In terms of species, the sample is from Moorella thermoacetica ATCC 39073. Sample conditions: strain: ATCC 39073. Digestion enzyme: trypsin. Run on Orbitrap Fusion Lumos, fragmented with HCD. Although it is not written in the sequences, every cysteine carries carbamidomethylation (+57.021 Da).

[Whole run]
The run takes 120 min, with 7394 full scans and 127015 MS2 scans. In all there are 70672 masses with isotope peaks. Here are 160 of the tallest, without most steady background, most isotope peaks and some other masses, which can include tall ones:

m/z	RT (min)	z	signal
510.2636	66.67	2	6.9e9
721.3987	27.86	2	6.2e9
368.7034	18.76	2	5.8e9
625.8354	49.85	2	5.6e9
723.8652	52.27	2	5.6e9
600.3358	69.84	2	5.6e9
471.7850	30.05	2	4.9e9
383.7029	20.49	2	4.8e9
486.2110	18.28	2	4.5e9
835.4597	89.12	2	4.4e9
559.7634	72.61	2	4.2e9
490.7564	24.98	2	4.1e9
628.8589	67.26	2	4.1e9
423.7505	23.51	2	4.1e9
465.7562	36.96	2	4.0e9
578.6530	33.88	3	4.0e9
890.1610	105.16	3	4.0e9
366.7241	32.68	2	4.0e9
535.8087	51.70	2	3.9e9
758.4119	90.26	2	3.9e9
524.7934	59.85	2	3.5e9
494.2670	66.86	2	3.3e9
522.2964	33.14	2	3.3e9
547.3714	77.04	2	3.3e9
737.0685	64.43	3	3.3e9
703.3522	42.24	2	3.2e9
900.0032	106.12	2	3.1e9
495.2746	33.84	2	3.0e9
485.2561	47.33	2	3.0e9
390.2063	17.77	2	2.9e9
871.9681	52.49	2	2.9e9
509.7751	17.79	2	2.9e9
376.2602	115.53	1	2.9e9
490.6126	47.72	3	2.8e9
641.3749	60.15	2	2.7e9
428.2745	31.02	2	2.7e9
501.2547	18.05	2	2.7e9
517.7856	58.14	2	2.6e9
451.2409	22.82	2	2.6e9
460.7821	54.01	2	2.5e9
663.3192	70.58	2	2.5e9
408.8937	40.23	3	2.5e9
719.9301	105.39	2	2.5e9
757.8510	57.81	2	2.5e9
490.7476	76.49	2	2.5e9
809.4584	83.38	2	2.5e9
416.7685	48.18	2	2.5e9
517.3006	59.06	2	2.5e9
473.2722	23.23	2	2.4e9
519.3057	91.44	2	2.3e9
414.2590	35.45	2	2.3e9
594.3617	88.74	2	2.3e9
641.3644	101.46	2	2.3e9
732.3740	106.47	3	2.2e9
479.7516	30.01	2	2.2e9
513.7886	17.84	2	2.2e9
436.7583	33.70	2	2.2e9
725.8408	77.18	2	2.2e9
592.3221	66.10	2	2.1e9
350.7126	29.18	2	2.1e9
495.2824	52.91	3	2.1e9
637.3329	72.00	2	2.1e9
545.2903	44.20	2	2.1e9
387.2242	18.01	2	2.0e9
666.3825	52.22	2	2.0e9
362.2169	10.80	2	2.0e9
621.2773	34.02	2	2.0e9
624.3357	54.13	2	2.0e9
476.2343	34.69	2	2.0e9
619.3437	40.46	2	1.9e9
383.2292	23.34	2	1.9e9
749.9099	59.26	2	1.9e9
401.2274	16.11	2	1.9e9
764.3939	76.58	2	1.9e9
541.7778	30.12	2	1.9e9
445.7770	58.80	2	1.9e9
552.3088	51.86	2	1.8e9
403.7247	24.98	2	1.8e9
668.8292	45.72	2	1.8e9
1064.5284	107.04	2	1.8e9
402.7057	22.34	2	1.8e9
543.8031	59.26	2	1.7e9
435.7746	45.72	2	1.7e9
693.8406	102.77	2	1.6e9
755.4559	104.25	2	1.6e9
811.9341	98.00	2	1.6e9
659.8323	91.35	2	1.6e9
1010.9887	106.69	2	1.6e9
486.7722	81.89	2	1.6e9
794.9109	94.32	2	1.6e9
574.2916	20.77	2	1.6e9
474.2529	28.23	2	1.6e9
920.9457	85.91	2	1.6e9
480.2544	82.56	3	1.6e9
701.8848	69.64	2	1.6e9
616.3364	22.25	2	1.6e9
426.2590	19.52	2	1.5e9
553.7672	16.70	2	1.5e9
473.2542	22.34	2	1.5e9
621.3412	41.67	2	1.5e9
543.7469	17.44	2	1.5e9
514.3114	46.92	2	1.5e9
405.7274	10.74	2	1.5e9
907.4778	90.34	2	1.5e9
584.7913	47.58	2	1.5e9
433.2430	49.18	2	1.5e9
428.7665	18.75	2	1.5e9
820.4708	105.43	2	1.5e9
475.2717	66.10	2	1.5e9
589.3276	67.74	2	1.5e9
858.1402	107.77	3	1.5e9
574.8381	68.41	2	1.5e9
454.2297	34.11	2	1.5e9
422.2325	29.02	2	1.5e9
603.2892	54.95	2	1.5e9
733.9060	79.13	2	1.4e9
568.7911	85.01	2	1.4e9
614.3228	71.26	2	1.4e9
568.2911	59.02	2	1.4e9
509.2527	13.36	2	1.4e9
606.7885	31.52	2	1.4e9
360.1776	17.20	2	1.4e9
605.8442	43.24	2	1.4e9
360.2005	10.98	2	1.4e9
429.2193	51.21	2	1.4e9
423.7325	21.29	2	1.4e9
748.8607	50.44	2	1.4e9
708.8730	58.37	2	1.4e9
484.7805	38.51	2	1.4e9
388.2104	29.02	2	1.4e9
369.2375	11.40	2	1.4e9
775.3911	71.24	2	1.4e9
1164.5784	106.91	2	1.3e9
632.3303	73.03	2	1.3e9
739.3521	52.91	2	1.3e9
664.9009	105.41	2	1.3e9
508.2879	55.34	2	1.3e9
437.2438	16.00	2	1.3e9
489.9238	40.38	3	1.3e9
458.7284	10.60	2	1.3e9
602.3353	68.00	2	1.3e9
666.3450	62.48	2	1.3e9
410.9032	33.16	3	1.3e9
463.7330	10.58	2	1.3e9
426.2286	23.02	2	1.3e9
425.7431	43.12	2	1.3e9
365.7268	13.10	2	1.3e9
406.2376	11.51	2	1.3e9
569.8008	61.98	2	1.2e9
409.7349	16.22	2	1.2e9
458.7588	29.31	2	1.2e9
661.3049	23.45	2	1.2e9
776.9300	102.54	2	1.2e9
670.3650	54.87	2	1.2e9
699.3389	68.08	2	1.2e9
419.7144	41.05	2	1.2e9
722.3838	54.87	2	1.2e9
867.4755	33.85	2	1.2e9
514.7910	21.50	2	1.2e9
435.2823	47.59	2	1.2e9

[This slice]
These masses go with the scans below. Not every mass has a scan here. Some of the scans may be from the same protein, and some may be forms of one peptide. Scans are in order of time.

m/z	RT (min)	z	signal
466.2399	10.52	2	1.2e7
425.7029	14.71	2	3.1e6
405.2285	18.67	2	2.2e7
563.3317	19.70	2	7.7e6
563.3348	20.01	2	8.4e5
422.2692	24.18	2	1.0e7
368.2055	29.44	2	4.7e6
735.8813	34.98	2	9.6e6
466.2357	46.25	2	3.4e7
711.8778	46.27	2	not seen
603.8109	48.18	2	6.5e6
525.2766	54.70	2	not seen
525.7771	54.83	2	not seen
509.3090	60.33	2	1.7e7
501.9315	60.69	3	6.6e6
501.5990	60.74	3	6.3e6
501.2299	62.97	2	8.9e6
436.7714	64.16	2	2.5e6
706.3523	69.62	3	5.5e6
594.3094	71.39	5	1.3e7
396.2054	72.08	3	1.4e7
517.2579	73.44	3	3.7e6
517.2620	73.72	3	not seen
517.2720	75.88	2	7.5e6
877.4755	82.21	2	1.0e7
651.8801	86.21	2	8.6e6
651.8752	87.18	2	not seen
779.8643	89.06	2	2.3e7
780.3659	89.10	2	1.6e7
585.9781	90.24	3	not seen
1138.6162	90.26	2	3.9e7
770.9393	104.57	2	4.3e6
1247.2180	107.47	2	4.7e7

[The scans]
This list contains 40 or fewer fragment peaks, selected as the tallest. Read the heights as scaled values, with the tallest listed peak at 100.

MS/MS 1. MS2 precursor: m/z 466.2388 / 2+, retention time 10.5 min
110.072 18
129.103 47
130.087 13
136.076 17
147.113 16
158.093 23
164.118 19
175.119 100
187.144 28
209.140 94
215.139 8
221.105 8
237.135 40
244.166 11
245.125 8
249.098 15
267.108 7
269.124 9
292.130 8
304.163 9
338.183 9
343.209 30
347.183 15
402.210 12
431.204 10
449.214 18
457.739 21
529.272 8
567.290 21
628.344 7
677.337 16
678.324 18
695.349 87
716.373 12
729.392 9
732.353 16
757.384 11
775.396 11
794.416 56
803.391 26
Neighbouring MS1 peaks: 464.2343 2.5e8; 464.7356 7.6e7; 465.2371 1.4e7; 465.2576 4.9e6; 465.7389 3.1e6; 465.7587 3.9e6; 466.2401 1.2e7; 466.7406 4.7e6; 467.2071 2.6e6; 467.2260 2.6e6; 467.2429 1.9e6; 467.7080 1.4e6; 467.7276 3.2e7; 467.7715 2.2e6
Possible identities:
#1 HVQTAGYR (0.90)
Assigned peaks:
* 110.07 = imm. H
* 136.08 = imm. Y
* 158.09 = y1-17
* 175.12 = y1
* 209.14 = a2
* 237.14 = b2
* 292.13 = internal-AGY
* 338.18 = y2
* 347.18 = b3-18
* 449.21 = b4-17
* 567.29 = y5
* 677.34 = y6-18
* 678.32 = y6-17
* 695.35 = y6
* 794.42 = y7
Probably co-isolated: RVEGSVER [z=2] - y2 304.16, b5 529.27, b6 628.34, b7 757.38, y7 775.40

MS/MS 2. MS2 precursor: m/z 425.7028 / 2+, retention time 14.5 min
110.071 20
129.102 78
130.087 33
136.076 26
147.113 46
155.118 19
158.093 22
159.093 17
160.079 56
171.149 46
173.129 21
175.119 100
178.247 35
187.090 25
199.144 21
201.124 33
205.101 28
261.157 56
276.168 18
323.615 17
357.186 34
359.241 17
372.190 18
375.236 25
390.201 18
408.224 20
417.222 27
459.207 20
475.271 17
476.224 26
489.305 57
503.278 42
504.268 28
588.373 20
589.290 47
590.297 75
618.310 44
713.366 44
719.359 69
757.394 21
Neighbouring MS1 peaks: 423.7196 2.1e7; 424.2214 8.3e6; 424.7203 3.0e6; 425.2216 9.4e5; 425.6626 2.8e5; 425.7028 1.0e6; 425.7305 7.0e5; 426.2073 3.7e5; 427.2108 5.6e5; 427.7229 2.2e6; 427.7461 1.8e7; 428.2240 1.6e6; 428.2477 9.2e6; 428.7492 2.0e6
Possible identities:
#1 MTDLENK (0.99)
Assigned peaks:
* 129.10 = y1-18
* 130.09 = y1-17
* 147.11 = y1
* 205.10 = a2
* 261.16 = y2
* 372.19 = y3-18
* 390.20 = y3
* 459.21 = internal-TDLE
* 618.31 = y5
* 719.36 = y6

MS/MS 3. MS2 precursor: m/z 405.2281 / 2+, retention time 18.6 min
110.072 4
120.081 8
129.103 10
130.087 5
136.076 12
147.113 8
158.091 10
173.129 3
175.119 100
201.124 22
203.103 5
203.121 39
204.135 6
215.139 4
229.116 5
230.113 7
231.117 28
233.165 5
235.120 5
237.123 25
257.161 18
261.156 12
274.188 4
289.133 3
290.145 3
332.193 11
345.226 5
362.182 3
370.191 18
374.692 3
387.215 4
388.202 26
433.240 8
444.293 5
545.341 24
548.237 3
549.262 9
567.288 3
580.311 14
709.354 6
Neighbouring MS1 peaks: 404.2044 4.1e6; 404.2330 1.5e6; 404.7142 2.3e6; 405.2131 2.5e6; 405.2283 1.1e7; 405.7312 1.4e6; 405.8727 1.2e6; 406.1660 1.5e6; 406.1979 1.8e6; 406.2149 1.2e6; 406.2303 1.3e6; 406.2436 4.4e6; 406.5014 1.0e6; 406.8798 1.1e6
Possible identities:
#1 TYTVVAR (0.95)
Assigned peaks:
* 136.08 = imm. Y
* 158.09 = y1-17
* 175.12 = y1
* 237.12 = a2
* 345.23 = y3
* 444.29 = y4
* 545.34 = y5

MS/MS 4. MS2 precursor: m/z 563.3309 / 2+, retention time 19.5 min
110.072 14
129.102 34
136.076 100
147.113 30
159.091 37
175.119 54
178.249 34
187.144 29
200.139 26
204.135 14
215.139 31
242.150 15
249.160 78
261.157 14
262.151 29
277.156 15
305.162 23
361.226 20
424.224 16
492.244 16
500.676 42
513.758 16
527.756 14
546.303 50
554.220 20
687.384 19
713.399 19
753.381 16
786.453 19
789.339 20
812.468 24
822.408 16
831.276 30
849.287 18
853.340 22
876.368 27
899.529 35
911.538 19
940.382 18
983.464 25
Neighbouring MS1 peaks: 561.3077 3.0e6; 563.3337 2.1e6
Possible identities:
#1 TLVVVVSHSGK (0.90)
Assigned peaks:
* 110.07 = imm. H
* 129.10 = y1-18
* 147.11 = y1
* 187.14 = a2
* 204.14 = y2
* 215.14 = b2
* 713.40 = y7
* 812.47 = y8
* 911.54 = y9

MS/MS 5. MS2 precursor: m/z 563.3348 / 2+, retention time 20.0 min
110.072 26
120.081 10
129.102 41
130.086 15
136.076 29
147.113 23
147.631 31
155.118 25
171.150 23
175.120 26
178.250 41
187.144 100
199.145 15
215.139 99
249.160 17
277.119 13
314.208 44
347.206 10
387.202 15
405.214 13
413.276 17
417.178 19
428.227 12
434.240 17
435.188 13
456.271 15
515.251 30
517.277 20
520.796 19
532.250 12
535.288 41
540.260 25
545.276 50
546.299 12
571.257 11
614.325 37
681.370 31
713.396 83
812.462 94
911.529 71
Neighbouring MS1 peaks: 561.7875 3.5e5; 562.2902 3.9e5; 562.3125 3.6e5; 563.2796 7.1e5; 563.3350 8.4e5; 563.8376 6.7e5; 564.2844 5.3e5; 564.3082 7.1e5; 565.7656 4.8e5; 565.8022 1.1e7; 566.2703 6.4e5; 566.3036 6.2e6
Same precursor as scan 4 and at about the same time. Recurring here: scan 4's b2, y1, y7, y8 and y9.
Possible identities:
#1 TLVVVVSHSGK (0.99)
Assigned peaks:
* 110.07 = imm. H
* 129.10 = y1-18
* 130.09 = y1-17
* 147.11 = y1
* 171.15 = internal-VV-28
* 187.14 = a2
* 199.15 = internal-VV
* 215.14 = b2
* 314.21 = b3
* 413.28 = b4
* 428.23 = y4
* 456.27 = y9^2+
* 515.25 = y5
* 614.33 = y6
* 713.40 = y7
* 812.46 = y8
* 911.53 = y9

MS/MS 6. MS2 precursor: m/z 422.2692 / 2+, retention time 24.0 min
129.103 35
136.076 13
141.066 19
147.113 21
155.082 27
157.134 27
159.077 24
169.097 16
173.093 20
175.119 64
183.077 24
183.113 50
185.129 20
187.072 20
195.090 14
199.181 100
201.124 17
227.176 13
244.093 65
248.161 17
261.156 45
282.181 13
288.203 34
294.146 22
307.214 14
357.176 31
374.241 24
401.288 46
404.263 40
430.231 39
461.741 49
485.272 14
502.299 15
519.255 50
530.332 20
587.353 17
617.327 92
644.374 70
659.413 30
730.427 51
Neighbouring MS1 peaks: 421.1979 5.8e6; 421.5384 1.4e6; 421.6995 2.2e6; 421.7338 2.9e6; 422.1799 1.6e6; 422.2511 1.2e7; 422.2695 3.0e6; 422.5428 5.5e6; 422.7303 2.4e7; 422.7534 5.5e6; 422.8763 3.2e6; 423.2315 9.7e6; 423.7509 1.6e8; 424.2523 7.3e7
Possible identities:
#1 IAAALGVTK (0.40)
Assigned peaks:
* 129.10 = y1-18
* 147.11 = y1
* 157.13 = a2
* 185.13 = b2
* 248.16 = y2
* 659.41 = y7

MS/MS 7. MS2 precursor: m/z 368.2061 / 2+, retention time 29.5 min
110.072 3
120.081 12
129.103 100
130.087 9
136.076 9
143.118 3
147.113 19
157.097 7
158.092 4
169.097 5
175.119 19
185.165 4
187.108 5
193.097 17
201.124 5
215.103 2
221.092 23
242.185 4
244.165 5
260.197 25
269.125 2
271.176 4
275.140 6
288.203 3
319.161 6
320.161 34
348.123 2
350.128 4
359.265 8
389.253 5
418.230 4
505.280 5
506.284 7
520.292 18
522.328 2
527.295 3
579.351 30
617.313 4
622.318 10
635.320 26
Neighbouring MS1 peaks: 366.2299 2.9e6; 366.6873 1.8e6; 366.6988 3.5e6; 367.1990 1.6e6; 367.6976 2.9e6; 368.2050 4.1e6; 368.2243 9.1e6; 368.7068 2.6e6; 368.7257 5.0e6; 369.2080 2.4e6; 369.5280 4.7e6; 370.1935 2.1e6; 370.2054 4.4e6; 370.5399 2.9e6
Possible identities:
#1 LGFVGDK (0.90)
Assigned peaks:
* 120.08 = imm. F
* 129.10 = y1-18
* 130.09 = y1-17
* 143.12 = a2
* 147.11 = y1
* 319.16 = y3
* 418.23 = y4
* 622.32 = y6

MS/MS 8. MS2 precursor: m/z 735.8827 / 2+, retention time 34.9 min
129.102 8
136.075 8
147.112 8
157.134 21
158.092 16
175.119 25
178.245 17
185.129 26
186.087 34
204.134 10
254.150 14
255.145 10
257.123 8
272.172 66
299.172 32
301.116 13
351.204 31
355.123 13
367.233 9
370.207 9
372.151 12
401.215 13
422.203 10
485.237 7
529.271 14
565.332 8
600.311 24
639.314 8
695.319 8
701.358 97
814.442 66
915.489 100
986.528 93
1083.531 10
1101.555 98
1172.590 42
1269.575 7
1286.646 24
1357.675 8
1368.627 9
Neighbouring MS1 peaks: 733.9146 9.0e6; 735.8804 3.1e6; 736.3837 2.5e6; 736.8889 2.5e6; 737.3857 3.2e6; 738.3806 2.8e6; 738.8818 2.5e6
Possible identities:
#1 LANADATITAQEPR (0.99)
Assigned peaks:
* 157.13 = a2
* 158.09 = y1-17
* 175.12 = y1
* 185.13 = b2
* 186.09 = internal-AN
* 255.15 = y2-17
* 257.12 = internal-ANA
* 272.17 = y2
* 299.17 = b3
* 301.12 = internal-NAD
* 370.21 = b4
* 372.15 = internal-ANAD
* 401.22 = y3
* 485.24 = b5
* 529.27 = y4
* 600.31 = y5
* 639.31 = b7-18
* 701.36 = y6
* 814.44 = y7
* 915.49 = y8
* 986.53 = y9
* 1101.56 = y10
* 1172.59 = y11
* 1286.65 = y12
* 1357.68 = y13

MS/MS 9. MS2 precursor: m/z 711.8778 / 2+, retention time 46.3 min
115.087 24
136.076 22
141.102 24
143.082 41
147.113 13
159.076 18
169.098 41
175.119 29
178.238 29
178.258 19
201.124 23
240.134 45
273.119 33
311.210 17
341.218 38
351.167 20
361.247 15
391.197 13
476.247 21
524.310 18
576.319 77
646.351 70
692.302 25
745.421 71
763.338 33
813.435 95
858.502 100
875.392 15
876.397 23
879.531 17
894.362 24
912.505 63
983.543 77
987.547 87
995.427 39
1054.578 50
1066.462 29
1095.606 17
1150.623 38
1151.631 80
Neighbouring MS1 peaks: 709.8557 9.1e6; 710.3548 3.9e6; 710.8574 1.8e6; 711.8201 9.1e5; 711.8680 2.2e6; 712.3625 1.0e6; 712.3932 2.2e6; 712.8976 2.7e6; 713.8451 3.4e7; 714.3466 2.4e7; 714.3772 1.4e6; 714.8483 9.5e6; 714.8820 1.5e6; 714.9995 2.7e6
Possible identities:
#1 AAEPAAVTSTYLTK (0.99)
Assigned peaks:
* 115.09 = a2
* 136.08 = imm. Y
* 143.08 = b2
* 147.11 = y1
* 240.13 = internal-PAA
* 351.17 = b4-18
* 361.25 = y3
* 524.31 = y4
* 576.32 = y11^2+
* 813.44 = y7
* 912.51 = y8
* 983.54 = y9
* 1054.58 = y10
* 1151.63 = y11

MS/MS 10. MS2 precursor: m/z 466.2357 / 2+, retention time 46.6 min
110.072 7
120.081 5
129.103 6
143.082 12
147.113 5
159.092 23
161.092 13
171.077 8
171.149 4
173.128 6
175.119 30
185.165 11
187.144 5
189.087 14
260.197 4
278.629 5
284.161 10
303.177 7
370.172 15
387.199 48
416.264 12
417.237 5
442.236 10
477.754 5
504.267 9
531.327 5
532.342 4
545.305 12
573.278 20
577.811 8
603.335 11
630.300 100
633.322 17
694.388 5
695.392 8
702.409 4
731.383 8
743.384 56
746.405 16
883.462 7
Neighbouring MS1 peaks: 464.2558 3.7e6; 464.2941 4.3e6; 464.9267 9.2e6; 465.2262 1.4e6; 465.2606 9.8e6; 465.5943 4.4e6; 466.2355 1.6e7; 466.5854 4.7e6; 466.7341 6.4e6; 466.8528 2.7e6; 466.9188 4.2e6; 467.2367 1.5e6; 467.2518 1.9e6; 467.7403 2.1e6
Possible identities:
#1 EAWELAGR (0.90)
Assigned peaks:
* 159.09 = imm. W
* 175.12 = y1
* 303.18 = y3
* 416.26 = y4
* 545.31 = y5
* 731.38 = y6

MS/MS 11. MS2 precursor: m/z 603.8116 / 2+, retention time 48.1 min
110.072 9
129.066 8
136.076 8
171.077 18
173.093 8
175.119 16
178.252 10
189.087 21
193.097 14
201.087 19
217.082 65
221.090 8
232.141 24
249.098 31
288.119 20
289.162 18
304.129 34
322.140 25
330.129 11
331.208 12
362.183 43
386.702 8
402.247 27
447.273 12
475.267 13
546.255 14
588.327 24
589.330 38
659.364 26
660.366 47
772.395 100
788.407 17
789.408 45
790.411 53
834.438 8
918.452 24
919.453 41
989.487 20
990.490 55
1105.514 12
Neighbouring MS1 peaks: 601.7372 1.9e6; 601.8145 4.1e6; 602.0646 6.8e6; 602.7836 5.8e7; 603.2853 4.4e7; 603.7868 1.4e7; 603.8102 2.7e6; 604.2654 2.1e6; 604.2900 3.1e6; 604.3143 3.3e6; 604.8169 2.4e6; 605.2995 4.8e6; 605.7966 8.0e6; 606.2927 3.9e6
Possible identities:
#1 GYTIPASIDNR (0.98)
Assigned peaks:
* 136.08 = imm. Y
* 175.12 = y1
* 193.10 = a2
* 221.09 = b2
* 289.16 = y2
* 304.13 = b3-18
* 322.14 = b3
* 386.70 = y7^2+
* 772.40 = y7
* 918.45 = b9
Probably co-isolated: TDAEEAWAVGR [z=2] - b2 217.08, y2 232.14, b3 288.12, y3 331.21, y4 402.25, y5 588.33, y6 659.36, y7 788.41

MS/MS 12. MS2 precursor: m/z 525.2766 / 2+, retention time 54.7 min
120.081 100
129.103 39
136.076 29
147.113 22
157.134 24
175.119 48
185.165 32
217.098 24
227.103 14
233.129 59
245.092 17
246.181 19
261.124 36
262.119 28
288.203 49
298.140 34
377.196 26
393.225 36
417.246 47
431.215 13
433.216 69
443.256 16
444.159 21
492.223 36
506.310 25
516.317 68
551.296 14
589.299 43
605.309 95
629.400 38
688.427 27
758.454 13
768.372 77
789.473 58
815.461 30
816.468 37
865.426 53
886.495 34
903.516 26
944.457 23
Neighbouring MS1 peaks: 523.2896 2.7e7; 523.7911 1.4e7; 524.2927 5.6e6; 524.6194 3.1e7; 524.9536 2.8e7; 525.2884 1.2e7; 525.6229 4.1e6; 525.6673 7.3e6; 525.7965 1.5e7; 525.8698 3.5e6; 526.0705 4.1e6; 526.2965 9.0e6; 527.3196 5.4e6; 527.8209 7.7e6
Possible identities:
#1 LAPYIDAMR (0.99)
Assigned peaks:
* 136.08 = imm. Y
* 157.13 = a2
* 175.12 = y1
* 377.20 = y3
* 433.22 = y7^2+
* 492.22 = y4
* 605.31 = y5
* 768.37 = y6
* 865.43 = y7
Probably co-isolated: KYPEAPAGELVELR [z=3] - y2 288.20, y3 417.25, y4 516.32, b5 589.30, y5 629.40, y7 815.46

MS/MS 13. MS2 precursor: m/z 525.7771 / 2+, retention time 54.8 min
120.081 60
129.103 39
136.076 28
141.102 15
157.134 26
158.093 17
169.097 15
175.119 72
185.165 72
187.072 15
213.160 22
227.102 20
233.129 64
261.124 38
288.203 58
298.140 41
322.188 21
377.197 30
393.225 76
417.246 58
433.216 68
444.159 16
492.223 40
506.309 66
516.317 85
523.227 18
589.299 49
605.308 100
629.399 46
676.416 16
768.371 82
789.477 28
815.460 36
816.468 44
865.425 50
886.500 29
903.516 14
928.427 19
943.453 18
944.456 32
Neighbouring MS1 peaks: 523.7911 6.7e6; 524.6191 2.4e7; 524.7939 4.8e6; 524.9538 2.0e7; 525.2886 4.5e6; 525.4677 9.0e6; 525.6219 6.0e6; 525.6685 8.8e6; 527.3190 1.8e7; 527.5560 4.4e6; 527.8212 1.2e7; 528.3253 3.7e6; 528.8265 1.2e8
Possible identities:
#1 LAPYIDAMR as its M+1 isotope (0.99)
Assigned peaks:
* 136.08 = imm. Y
* 157.13 = a2
* 158.09 = y1-17
* 175.12 = y1
* 377.20 = y3
* 433.22 = y7^2+
* 492.22 = y4
* 605.31 = y5
* 768.37 = y6
* 865.43 = y7

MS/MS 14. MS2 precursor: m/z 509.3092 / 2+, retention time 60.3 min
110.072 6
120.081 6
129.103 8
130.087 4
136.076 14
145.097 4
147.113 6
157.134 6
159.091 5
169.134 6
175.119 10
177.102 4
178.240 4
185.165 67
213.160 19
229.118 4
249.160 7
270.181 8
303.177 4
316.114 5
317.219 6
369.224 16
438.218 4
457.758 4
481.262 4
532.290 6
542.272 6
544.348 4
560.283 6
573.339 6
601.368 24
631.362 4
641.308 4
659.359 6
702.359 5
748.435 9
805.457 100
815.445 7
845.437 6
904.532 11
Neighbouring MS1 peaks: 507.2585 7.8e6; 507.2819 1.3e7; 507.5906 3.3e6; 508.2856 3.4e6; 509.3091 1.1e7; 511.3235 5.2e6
Possible identities:
#1 LVGFGGGLAVK (0.99)
Assigned peaks:
* 120.08 = imm. F
* 129.10 = y1-18
* 130.09 = y1-17
* 147.11 = y1
* 185.17 = a2
* 213.16 = b2
* 270.18 = b3
* 317.22 = y3
* 544.35 = y6
* 601.37 = y7
* 748.44 = y8
* 805.46 = y9
* 904.53 = y10

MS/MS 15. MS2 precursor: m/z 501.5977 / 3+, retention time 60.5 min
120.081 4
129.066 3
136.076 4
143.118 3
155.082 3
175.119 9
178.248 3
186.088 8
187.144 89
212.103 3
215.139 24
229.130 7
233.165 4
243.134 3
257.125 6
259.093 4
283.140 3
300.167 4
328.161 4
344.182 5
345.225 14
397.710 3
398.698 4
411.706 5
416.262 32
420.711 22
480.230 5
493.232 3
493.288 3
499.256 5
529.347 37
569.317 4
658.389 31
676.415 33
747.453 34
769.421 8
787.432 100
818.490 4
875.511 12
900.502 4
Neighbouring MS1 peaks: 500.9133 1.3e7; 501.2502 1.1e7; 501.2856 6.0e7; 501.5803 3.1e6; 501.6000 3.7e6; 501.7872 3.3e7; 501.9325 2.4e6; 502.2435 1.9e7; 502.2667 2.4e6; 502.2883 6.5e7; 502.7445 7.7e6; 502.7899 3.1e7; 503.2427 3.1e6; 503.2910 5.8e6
Possible identities: no confident match
Several fragments fit a peptide of similar m/z: GAGAAFLAAVR [z=2] - b2 129.07, y1 175.12, b3 186.09, b4 257.13, b5 328.16, y3 345.23, y4 416.26, y5 529.35, y6 676.42, y7 747.45, y8 818.49, y9 875.51

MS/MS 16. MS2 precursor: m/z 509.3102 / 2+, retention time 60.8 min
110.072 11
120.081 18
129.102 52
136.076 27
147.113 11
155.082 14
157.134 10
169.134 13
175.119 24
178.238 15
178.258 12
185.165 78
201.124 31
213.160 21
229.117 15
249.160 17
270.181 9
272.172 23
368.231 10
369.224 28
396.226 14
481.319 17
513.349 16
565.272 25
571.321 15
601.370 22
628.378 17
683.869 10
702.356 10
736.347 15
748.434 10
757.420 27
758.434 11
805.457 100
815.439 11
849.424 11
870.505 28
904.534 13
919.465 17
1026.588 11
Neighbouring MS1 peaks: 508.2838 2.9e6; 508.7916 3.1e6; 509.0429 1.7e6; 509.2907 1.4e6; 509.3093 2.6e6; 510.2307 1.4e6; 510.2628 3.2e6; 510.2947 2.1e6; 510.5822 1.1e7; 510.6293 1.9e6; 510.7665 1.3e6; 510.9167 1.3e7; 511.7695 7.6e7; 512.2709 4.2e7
The same precursor as scan 14. The peaks in common include that scan's b2, b3, y1, y7, y8, y9 and y10.
Possible identities:
#1 LVGFGGGLAVK (0.99)
Assigned peaks:
* 120.08 = imm. F
* 129.10 = y1-18
* 147.11 = y1
* 185.17 = a2
* 213.16 = b2
* 270.18 = b3
* 601.37 = y7
* 748.43 = y8
* 805.46 = y9
* 904.53 = y10
Probably co-isolated: VEIKPVGPGEGVIEDLKPR [z=4] - y1 175.12, b2 229.12, y2 272.17, y4 513.35, y5 628.38, y6 757.42, y7 870.51, y9 1026.59

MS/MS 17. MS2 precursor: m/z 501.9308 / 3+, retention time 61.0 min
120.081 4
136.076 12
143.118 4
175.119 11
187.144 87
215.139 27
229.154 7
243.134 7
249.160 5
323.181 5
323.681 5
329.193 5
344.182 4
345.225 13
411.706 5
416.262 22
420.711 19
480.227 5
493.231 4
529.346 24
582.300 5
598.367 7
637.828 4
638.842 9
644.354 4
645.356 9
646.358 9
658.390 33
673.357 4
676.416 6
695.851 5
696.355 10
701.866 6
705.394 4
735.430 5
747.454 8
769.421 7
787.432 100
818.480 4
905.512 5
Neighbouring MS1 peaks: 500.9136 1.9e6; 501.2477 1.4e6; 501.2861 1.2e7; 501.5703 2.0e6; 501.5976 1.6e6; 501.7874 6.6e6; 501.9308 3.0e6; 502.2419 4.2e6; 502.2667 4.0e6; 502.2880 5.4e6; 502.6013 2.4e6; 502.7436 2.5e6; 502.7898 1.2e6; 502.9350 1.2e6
Possible identities:
#1 IGYGYDVHGLVPGR as its M+1 isotope (0.70)
Assigned peaks:
* 136.08 = imm. Y
* 143.12 = a2
* 175.12 = y1
* 329.19 = y3
* 598.37 = y6
* 735.43 = y7

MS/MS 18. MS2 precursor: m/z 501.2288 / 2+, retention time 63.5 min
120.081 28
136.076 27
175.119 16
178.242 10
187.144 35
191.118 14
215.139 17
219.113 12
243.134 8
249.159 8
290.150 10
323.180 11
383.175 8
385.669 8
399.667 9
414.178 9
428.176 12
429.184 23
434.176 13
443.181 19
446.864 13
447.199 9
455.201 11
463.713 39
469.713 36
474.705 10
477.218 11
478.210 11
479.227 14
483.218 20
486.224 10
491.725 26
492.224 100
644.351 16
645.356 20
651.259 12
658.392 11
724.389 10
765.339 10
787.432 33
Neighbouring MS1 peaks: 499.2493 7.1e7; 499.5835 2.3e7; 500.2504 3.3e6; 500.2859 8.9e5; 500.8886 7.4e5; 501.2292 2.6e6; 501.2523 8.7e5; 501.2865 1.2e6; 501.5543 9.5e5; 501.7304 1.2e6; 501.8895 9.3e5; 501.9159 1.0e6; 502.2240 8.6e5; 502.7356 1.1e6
Possible identities: no reliable match

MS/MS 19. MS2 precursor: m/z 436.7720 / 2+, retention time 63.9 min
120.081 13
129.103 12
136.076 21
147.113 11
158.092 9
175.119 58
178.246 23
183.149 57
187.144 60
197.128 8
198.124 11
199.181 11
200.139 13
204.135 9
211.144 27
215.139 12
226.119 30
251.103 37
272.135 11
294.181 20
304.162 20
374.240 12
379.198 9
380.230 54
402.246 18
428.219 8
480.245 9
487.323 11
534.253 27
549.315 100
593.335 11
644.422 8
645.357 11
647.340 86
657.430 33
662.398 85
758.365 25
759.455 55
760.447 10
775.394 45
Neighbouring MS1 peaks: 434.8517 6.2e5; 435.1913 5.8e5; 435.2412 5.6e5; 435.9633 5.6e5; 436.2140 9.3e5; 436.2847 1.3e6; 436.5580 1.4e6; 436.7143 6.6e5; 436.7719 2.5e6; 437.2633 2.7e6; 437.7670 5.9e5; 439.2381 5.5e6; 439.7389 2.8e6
Possible identities:
#1 IPLFLNR (0.99)
Assigned peaks:
* 120.08 = imm. F
* 158.09 = y1-17
* 175.12 = y1
* 183.15 = a2
* 211.14 = b2
* 272.14 = y2-17
* 380.23 = y6^2+
* 402.25 = y3
* 549.32 = y4
* 662.40 = y5
* 759.46 = y6

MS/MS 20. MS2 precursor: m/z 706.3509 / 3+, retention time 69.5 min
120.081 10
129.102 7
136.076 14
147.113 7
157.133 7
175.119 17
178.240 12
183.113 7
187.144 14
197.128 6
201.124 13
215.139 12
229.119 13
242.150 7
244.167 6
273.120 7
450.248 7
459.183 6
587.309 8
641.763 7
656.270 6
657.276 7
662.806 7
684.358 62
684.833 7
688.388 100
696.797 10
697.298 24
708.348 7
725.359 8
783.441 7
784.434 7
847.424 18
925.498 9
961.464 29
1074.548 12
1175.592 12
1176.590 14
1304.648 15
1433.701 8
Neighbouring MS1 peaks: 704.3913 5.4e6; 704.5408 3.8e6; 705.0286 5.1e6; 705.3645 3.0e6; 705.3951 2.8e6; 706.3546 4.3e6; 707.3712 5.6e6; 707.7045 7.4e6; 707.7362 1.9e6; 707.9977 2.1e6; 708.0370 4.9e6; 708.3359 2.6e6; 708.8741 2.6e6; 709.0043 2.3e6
Possible identities:
#1 LDSGQALQETINYPHQFR (0.99)
Assigned peaks:
* 120.08 = imm. F
* 136.08 = imm. Y
* 175.12 = y1
* 187.14 = internal-TI-28
* 197.13 = internal-TI-18
* 201.12 = a2
* 215.14 = internal-TI
* 229.12 = b2
* 242.15 = internal-LQ
* 273.12 = internal-SGQ
* 450.25 = y3
* 587.31 = y4
* 684.36 = y5
* 708.35 = y11-17^2+
* 847.42 = y6
* 961.46 = y7
* 1074.55 = y8
* 1175.59 = y9
* 1176.59 = y9 isotope
* 1304.65 = y10
* 1433.70 = b13

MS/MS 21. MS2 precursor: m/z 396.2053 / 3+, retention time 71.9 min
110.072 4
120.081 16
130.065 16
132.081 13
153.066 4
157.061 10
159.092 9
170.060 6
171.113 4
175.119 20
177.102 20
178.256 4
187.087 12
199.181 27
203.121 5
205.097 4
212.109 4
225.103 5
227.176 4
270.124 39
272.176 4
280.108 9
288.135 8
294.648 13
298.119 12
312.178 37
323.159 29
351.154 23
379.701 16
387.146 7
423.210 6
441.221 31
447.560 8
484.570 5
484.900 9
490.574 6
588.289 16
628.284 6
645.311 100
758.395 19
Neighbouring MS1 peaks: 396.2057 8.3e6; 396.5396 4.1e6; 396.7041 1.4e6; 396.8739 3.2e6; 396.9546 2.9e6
Possible identities:
#1 EWLLGFEHR (0.99)
Assigned peaks:
* 110.07 = imm. H
* 120.08 = imm. F
* 159.09 = imm. W
* 171.11 = internal-LG
* 175.12 = y1
* 177.10 = internal-GF-28
* 199.18 = internal-LL-28
* 205.10 = internal-GF
* 212.11 = y3-18^2+
* 227.18 = internal-LL
* 288.14 = a2
* 294.65 = y4^2+
* 298.12 = b2-18
* 312.18 = y2
* 323.16 = y5^2+
* 379.70 = y6^2+
* 423.21 = y3-18
* 441.22 = y3
* 588.29 = y4
* 628.28 = y5-17
* 645.31 = y5
* 758.40 = y6

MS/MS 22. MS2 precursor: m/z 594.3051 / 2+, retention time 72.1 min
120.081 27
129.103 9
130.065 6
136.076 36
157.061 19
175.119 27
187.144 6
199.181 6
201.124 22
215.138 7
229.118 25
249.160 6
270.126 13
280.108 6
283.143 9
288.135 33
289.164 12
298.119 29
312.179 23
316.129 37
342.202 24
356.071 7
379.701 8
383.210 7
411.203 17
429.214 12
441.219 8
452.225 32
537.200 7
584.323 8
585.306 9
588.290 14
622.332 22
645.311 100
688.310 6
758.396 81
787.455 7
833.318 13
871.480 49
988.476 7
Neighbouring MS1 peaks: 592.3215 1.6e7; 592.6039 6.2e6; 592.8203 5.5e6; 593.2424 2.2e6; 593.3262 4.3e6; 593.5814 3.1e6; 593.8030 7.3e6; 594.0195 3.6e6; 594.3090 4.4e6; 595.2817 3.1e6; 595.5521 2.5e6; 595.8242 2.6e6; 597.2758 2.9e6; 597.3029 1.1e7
Possible identities:
#1 EWLLGFEHR as its M+1 isotope (0.99)
Assigned peaks:
* 120.08 = imm. F
* 175.12 = y1
* 288.14 = a2
* 298.12 = b2-18
* 312.18 = y2
* 316.13 = b2
* 379.70 = y6^2+
* 411.20 = b3-18
* 429.21 = b3
* 441.22 = y3
* 588.29 = y4
* 645.31 = y5
* 758.40 = y6
* 871.48 = y7

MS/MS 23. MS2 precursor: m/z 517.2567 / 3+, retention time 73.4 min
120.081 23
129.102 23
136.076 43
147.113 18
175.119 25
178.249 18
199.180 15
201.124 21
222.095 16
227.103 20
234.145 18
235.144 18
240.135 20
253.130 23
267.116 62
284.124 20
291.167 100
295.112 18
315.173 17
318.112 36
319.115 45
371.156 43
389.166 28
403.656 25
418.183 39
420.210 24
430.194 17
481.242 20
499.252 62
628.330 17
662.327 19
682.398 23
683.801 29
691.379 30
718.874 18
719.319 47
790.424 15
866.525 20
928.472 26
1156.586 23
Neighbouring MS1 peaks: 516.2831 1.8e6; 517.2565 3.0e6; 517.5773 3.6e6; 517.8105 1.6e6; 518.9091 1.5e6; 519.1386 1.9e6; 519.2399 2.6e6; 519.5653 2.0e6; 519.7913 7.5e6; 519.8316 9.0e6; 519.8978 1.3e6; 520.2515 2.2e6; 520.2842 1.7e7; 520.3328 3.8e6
Possible identities:
#1 MYVDLDDLHTLSK (0.90)
Assigned peaks:
* 129.10 = y1-18
* 136.08 = imm. Y
* 147.11 = y1
* 234.15 = y2
* 267.12 = a2
* 295.11 = b2
* 628.33 = y11^2+
* 928.47 = y8
* 1156.59 = y10

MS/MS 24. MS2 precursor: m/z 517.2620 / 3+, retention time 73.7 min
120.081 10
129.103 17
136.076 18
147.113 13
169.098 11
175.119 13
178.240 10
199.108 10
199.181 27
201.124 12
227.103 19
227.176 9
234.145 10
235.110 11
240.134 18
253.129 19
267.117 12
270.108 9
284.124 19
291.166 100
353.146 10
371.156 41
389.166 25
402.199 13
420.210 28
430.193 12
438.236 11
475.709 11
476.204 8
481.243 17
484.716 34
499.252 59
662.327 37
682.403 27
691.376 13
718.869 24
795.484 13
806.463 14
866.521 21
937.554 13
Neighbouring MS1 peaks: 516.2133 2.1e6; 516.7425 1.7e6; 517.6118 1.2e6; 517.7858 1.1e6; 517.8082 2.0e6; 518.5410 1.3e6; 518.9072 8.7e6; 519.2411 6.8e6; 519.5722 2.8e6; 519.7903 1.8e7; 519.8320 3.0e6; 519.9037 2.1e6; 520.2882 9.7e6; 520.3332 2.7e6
Possible identities:
#1 MYVDLDDLHTLSK (0.60)
Assigned peaks:
* 129.10 = y1-18
* 136.08 = imm. Y
* 147.11 = y1
* 234.15 = y2
* 267.12 = a2

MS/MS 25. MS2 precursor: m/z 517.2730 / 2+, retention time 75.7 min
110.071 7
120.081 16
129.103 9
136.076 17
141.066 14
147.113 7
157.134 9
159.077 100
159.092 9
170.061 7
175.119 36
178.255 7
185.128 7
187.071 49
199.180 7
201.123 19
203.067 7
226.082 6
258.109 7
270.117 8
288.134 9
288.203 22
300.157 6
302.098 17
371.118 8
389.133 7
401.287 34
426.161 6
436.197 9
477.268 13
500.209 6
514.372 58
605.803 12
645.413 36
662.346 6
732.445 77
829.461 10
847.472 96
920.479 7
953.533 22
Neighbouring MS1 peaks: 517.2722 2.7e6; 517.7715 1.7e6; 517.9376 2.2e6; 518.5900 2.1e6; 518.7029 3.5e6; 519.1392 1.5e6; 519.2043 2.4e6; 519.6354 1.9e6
Possible identities:
#1 DADSMLLLR (0.99)
Assigned peaks:
* 159.08 = a2
* 175.12 = y1
* 187.07 = b2
* 203.07 = internal-DS
* 288.20 = y2
* 302.10 = b3
* 371.12 = b4-18
* 389.13 = b4
* 401.29 = y3
* 514.37 = y4
* 645.41 = y5
* 732.45 = y6
* 829.46 = y7-18
* 847.47 = y7

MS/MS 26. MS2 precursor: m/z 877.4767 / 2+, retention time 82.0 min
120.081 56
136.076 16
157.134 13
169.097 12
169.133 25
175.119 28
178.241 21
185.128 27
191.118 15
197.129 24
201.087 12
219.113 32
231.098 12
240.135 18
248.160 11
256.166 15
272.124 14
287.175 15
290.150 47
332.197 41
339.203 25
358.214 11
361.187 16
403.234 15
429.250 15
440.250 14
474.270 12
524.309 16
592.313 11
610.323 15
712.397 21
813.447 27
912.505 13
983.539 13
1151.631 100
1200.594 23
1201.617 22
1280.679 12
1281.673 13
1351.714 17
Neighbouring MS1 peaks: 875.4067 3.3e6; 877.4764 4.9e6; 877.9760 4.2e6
Relative to scan 9, this peptide measures about 331.20 Da heavier. Shared peaks include scan 9's y4, y8, y9 and y11. Shifted by that mass: scan 9's b2 to 474.27 (b5 here).
Possible identities:
#1 LAFAAEPAAVTSTYLTK (0.99)
Assigned peaks:
* 120.08 = imm. F
* 136.08 = imm. Y
* 157.13 = a2
* 169.10 = internal-PA
* 185.13 = b2
* 191.12 = internal-AF-28
* 201.09 = internal-AE
* 219.11 = internal-AF
* 240.14 = internal-PAA
* 248.16 = y2
* 272.12 = internal-AAE
* 290.15 = internal-AFA
* 332.20 = b3
* 339.20 = internal-PAAV
* 361.19 = internal-AFAA
* 403.23 = b4
* 440.25 = internal-PAAVT
* 474.27 = b5
* 524.31 = y4
* 912.51 = y8
* 983.54 = y9
* 1151.63 = y11
* 1280.68 = y12
* 1281.67 = y12 isotope
* 1351.71 = y13

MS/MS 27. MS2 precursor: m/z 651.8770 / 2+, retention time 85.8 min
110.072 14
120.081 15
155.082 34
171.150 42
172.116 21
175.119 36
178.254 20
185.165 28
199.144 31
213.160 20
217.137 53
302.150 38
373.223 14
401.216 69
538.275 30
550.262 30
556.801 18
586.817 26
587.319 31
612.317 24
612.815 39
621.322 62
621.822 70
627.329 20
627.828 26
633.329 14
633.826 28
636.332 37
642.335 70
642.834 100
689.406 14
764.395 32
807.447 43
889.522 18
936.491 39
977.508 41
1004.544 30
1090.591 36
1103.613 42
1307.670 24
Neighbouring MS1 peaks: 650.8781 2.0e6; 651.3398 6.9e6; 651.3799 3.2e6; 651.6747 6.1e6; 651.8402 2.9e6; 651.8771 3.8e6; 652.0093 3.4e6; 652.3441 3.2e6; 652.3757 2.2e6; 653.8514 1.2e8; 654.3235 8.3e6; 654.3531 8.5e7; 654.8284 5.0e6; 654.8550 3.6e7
Possible identities:
#1 LVLGGVTIPYDR (0.90)
Assigned peaks:
* 175.12 = y1
* 185.17 = a2
* 213.16 = b2
* 550.26 = y4
* 586.82 = y11-17^2+
* 587.32 = y11-17^2+ isotope
* 764.40 = y6
* 977.51 = y9
* 1090.59 = y10

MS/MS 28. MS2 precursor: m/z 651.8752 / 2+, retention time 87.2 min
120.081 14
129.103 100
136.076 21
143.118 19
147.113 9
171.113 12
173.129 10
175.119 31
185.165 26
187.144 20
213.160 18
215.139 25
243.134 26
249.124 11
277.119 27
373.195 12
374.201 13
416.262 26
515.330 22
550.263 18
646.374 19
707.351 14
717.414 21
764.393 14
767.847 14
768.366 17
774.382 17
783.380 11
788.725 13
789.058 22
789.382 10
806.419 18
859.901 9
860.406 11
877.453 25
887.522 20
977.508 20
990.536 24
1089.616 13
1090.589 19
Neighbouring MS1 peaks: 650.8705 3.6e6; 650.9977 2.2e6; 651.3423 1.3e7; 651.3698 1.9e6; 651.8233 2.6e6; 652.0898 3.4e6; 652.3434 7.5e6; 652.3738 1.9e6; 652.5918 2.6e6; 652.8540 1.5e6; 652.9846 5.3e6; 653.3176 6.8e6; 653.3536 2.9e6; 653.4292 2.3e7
Same precursor as scan 27. Recurring here: that scan's b2, y1, y4, y6, y9 and y10.
Possible identities:
#1 LVLGGVTIPYDR (0.90)
Assigned peaks:
* 136.08 = imm. Y
* 175.12 = y1
* 185.17 = a2
* 213.16 = b2
* 550.26 = y4
* 764.39 = y6
* 977.51 = y9
* 1090.59 = y10

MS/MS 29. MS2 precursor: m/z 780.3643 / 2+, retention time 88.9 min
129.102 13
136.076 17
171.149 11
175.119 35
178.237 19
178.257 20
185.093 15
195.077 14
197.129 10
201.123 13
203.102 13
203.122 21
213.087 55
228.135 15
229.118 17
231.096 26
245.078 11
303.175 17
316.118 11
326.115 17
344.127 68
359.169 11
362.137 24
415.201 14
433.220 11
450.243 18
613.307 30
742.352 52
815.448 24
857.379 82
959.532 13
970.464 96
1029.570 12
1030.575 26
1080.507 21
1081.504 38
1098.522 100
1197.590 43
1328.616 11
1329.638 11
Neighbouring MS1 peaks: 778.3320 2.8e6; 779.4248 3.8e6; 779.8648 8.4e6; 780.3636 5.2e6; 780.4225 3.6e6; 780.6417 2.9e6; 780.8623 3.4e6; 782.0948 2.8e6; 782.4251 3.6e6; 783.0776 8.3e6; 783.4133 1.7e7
Possible identities:
#1 ETMVQLDEYFAGR as its M+1 isotope (0.99)
Assigned peaks:
* 136.08 = imm. Y
* 175.12 = y1
* 201.12 = internal-LD-28
* 203.10 = a2
* 213.09 = b2-18
* 228.14 = internal-VQ
* 229.12 = internal-LD
* 231.10 = b2
* 245.08 = internal-DE
* 303.18 = y3
* 344.13 = b3-18
* 362.14 = b3
* 433.22 = y4-17
* 450.24 = y4
* 613.31 = y5
* 742.35 = y6
* 857.38 = y7
* 970.46 = y8
* 1080.51 = y9-18
* 1081.50 = y9-17
* 1098.52 = y9
* 1197.59 = y10
* 1328.62 = y11

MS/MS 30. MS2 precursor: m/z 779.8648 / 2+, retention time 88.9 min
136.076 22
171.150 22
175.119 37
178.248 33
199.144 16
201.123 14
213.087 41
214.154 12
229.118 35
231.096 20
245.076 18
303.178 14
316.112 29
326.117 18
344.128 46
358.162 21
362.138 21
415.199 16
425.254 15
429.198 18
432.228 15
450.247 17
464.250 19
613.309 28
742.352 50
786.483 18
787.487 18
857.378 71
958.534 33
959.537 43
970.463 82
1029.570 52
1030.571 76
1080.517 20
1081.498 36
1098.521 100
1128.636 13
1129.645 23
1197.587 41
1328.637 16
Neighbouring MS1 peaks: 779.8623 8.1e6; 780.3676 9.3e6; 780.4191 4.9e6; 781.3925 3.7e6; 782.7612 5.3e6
Possible identities:
#1 ETMVQLDEYFAGR (0.99)
Assigned peaks:
* 136.08 = imm. Y
* 175.12 = y1
* 201.12 = internal-LD-28
* 213.09 = b2-18
* 229.12 = internal-LD
* 231.10 = b2
* 245.08 = internal-DE
* 303.18 = y3
* 344.13 = b3-18
* 358.16 = internal-LDE
* 362.14 = b3
* 450.25 = y4
* 613.31 = y5
* 742.35 = y6
* 857.38 = y7
* 970.46 = y8
* 1080.52 = y9-18
* 1081.50 = y9-17
* 1098.52 = y9
* 1197.59 = y10
* 1328.64 = y11

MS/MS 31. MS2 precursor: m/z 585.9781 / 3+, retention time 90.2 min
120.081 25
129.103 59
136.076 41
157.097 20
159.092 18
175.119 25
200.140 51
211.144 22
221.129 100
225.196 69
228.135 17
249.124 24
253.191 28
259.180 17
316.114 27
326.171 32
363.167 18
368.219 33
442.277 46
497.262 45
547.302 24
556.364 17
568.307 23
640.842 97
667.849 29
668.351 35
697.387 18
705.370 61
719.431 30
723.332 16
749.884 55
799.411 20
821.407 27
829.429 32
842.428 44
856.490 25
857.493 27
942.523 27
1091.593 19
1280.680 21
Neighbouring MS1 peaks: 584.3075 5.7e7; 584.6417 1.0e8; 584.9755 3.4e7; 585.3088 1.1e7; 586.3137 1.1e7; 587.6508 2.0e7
Possible identities:
#1 TFNLPLDLHGTPFQR (0.99)
Assigned peaks:
* 120.08 = imm. F
* 175.12 = y1
* 221.13 = a2
* 249.12 = b2
* 326.17 = internal-PLD
* 363.17 = b3
* 547.30 = y4
* 640.84 = y11^2+
* 697.39 = y12^2+
* 705.37 = y6
* 842.43 = y7
* 1280.68 = y11

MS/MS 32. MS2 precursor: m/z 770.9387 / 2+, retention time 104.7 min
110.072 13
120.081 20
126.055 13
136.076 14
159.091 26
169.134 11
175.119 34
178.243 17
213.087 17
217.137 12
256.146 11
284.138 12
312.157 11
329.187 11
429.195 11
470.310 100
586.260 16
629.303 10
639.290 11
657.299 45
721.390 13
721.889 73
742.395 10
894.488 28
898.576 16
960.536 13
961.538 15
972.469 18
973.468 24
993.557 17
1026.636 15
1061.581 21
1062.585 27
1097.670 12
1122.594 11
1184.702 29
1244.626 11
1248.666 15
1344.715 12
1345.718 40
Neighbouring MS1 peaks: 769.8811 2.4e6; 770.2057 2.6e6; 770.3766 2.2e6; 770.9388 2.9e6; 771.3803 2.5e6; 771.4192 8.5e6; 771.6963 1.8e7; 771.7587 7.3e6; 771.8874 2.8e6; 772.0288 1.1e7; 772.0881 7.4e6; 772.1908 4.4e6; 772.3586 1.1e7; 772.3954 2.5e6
Possible identities:
#1 GEGISAQAVVLLLDR (0.90)
Assigned peaks:
* 175.12 = y1
* 898.58 = y8
* 1026.64 = y9
* 1097.67 = y10
* 1184.70 = y11

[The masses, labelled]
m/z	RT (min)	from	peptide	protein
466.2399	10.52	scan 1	HVQTAGYR	ispF
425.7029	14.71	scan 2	MTDLENK	Uncharacterized protein (A0A1D7XDM6)
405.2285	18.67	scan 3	TYTVVAR	Uncharacterized protein (A0A1D7XDM6)
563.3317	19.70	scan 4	TLVVVVSHSGK	Bifunctional phosphoglucose/phosphomannose isomerase (Q2RKU9)
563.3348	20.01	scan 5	TLVVVVSHSGK	Bifunctional phosphoglucose/phosphomannose isomerase (Q2RKU9)
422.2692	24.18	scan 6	IAAALGVTK (only a guess)	ispF, if the peptide is right
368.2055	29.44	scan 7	LGFVGDK	Bifunctional phosphoglucose/phosphomannose isomerase (Q2RKU9)
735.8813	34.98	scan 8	LANADATITAQEPR	ispF
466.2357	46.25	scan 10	EAWELAGR	Bifunctional phosphoglucose/phosphomannose isomerase (Q2RKU9)
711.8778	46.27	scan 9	AAEPAAVTSTYLTK	Methylated-DNA--protein-cysteine methyltransferase (Q2RIS2)
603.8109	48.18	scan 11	GYTIPASIDNR	Bifunctional phosphoglucose/phosphomannose isomerase (Q2RKU9)
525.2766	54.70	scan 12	LAPYIDAMR	ispF
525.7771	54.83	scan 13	LAPYIDAMR as its M+1 isotope	ispF
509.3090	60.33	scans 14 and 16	LVGFGGGLAVK	Methylated-DNA--protein-cysteine methyltransferase (Q2RIS2)
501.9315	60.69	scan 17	IGYGYDVHGLVPGR as its M+1 isotope (uncertain)	ispF, if the peptide is right
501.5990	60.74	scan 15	unknown	-
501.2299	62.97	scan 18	unknown	-
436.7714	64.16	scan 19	IPLFLNR	Bifunctional phosphoglucose/phosphomannose isomerase (Q2RKU9)
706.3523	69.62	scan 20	LDSGQALQETINYPHQFR	Bifunctional phosphoglucose/phosphomannose isomerase (Q2RKU9)
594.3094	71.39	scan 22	EWLLGFEHR as its M+1 isotope	Methylated-DNA--protein-cysteine methyltransferase (Q2RIS2)
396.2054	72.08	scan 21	EWLLGFEHR	Methylated-DNA--protein-cysteine methyltransferase (Q2RIS2)
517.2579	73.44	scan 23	MYVDLDDLHTLSK	Bifunctional phosphoglucose/phosphomannose isomerase (Q2RKU9)
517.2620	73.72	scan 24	MYVDLDDLHTLSK (uncertain)	Bifunctional phosphoglucose/phosphomannose isomerase (Q2RKU9), if the peptide is right
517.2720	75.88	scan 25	DADSMLLLR	ispF
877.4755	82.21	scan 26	LAFAAEPAAVTSTYLTK	Methylated-DNA--protein-cysteine methyltransferase (Q2RIS2)
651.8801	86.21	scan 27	LVLGGVTIPYDR	ispF
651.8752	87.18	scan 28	LVLGGVTIPYDR	ispF
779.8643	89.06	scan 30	ETMVQLDEYFAGR	Methylated-DNA--protein-cysteine methyltransferase (Q2RIS2)
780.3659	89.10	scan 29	ETMVQLDEYFAGR as its M+1 isotope	Methylated-DNA--protein-cysteine methyltransferase (Q2RIS2)
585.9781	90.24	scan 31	TFNLPLDLHGTPFQR	Methylated-DNA--protein-cysteine methyltransferase (Q2RIS2)
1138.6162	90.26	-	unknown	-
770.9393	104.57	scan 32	GEGISAQAVVLLLDR	ispF
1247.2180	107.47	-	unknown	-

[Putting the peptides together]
- Scans 1, 8, 12, 13, 25, 27, 28 and 32: 6 peptides of 2-C-methyl-D-erythritol 2,4-cyclodiphosphate synthase (ispF, Q2RFM1). These scans cover residues 18-29, 70-78, 83-113 and 143-157 of its 163 residues. Scans 6 and 17 may belong here too.
- Scans 2 and 3: 2 peptides of Uncharacterized protein (Maut_02541, A0A1D7XDM6, Neomoorella thermoacetica). These scans cover residues 1-7 and 37-43 of its 72 residues.
- Scans 4, 5, 7, 10, 11, 19, 20 and 23: 7 peptides of Bifunctional phosphoglucose/phosphomannose isomerase (Moth_0610, Q2RKU9). These scans cover residues 1-39, 78-106 and 171-177 of its 360 residues. Scan 24 may belong here too.
- Scans 9, 14, 16, 21, 22, 26, 29, 30 and 31: 6 peptides of Methylated-DNA--protein-cysteine methyltransferase (Moth_1354, Q2RIS2). These scans cover residues 30-46, 64-76, 79-93 and 151-170 of its 178 residues.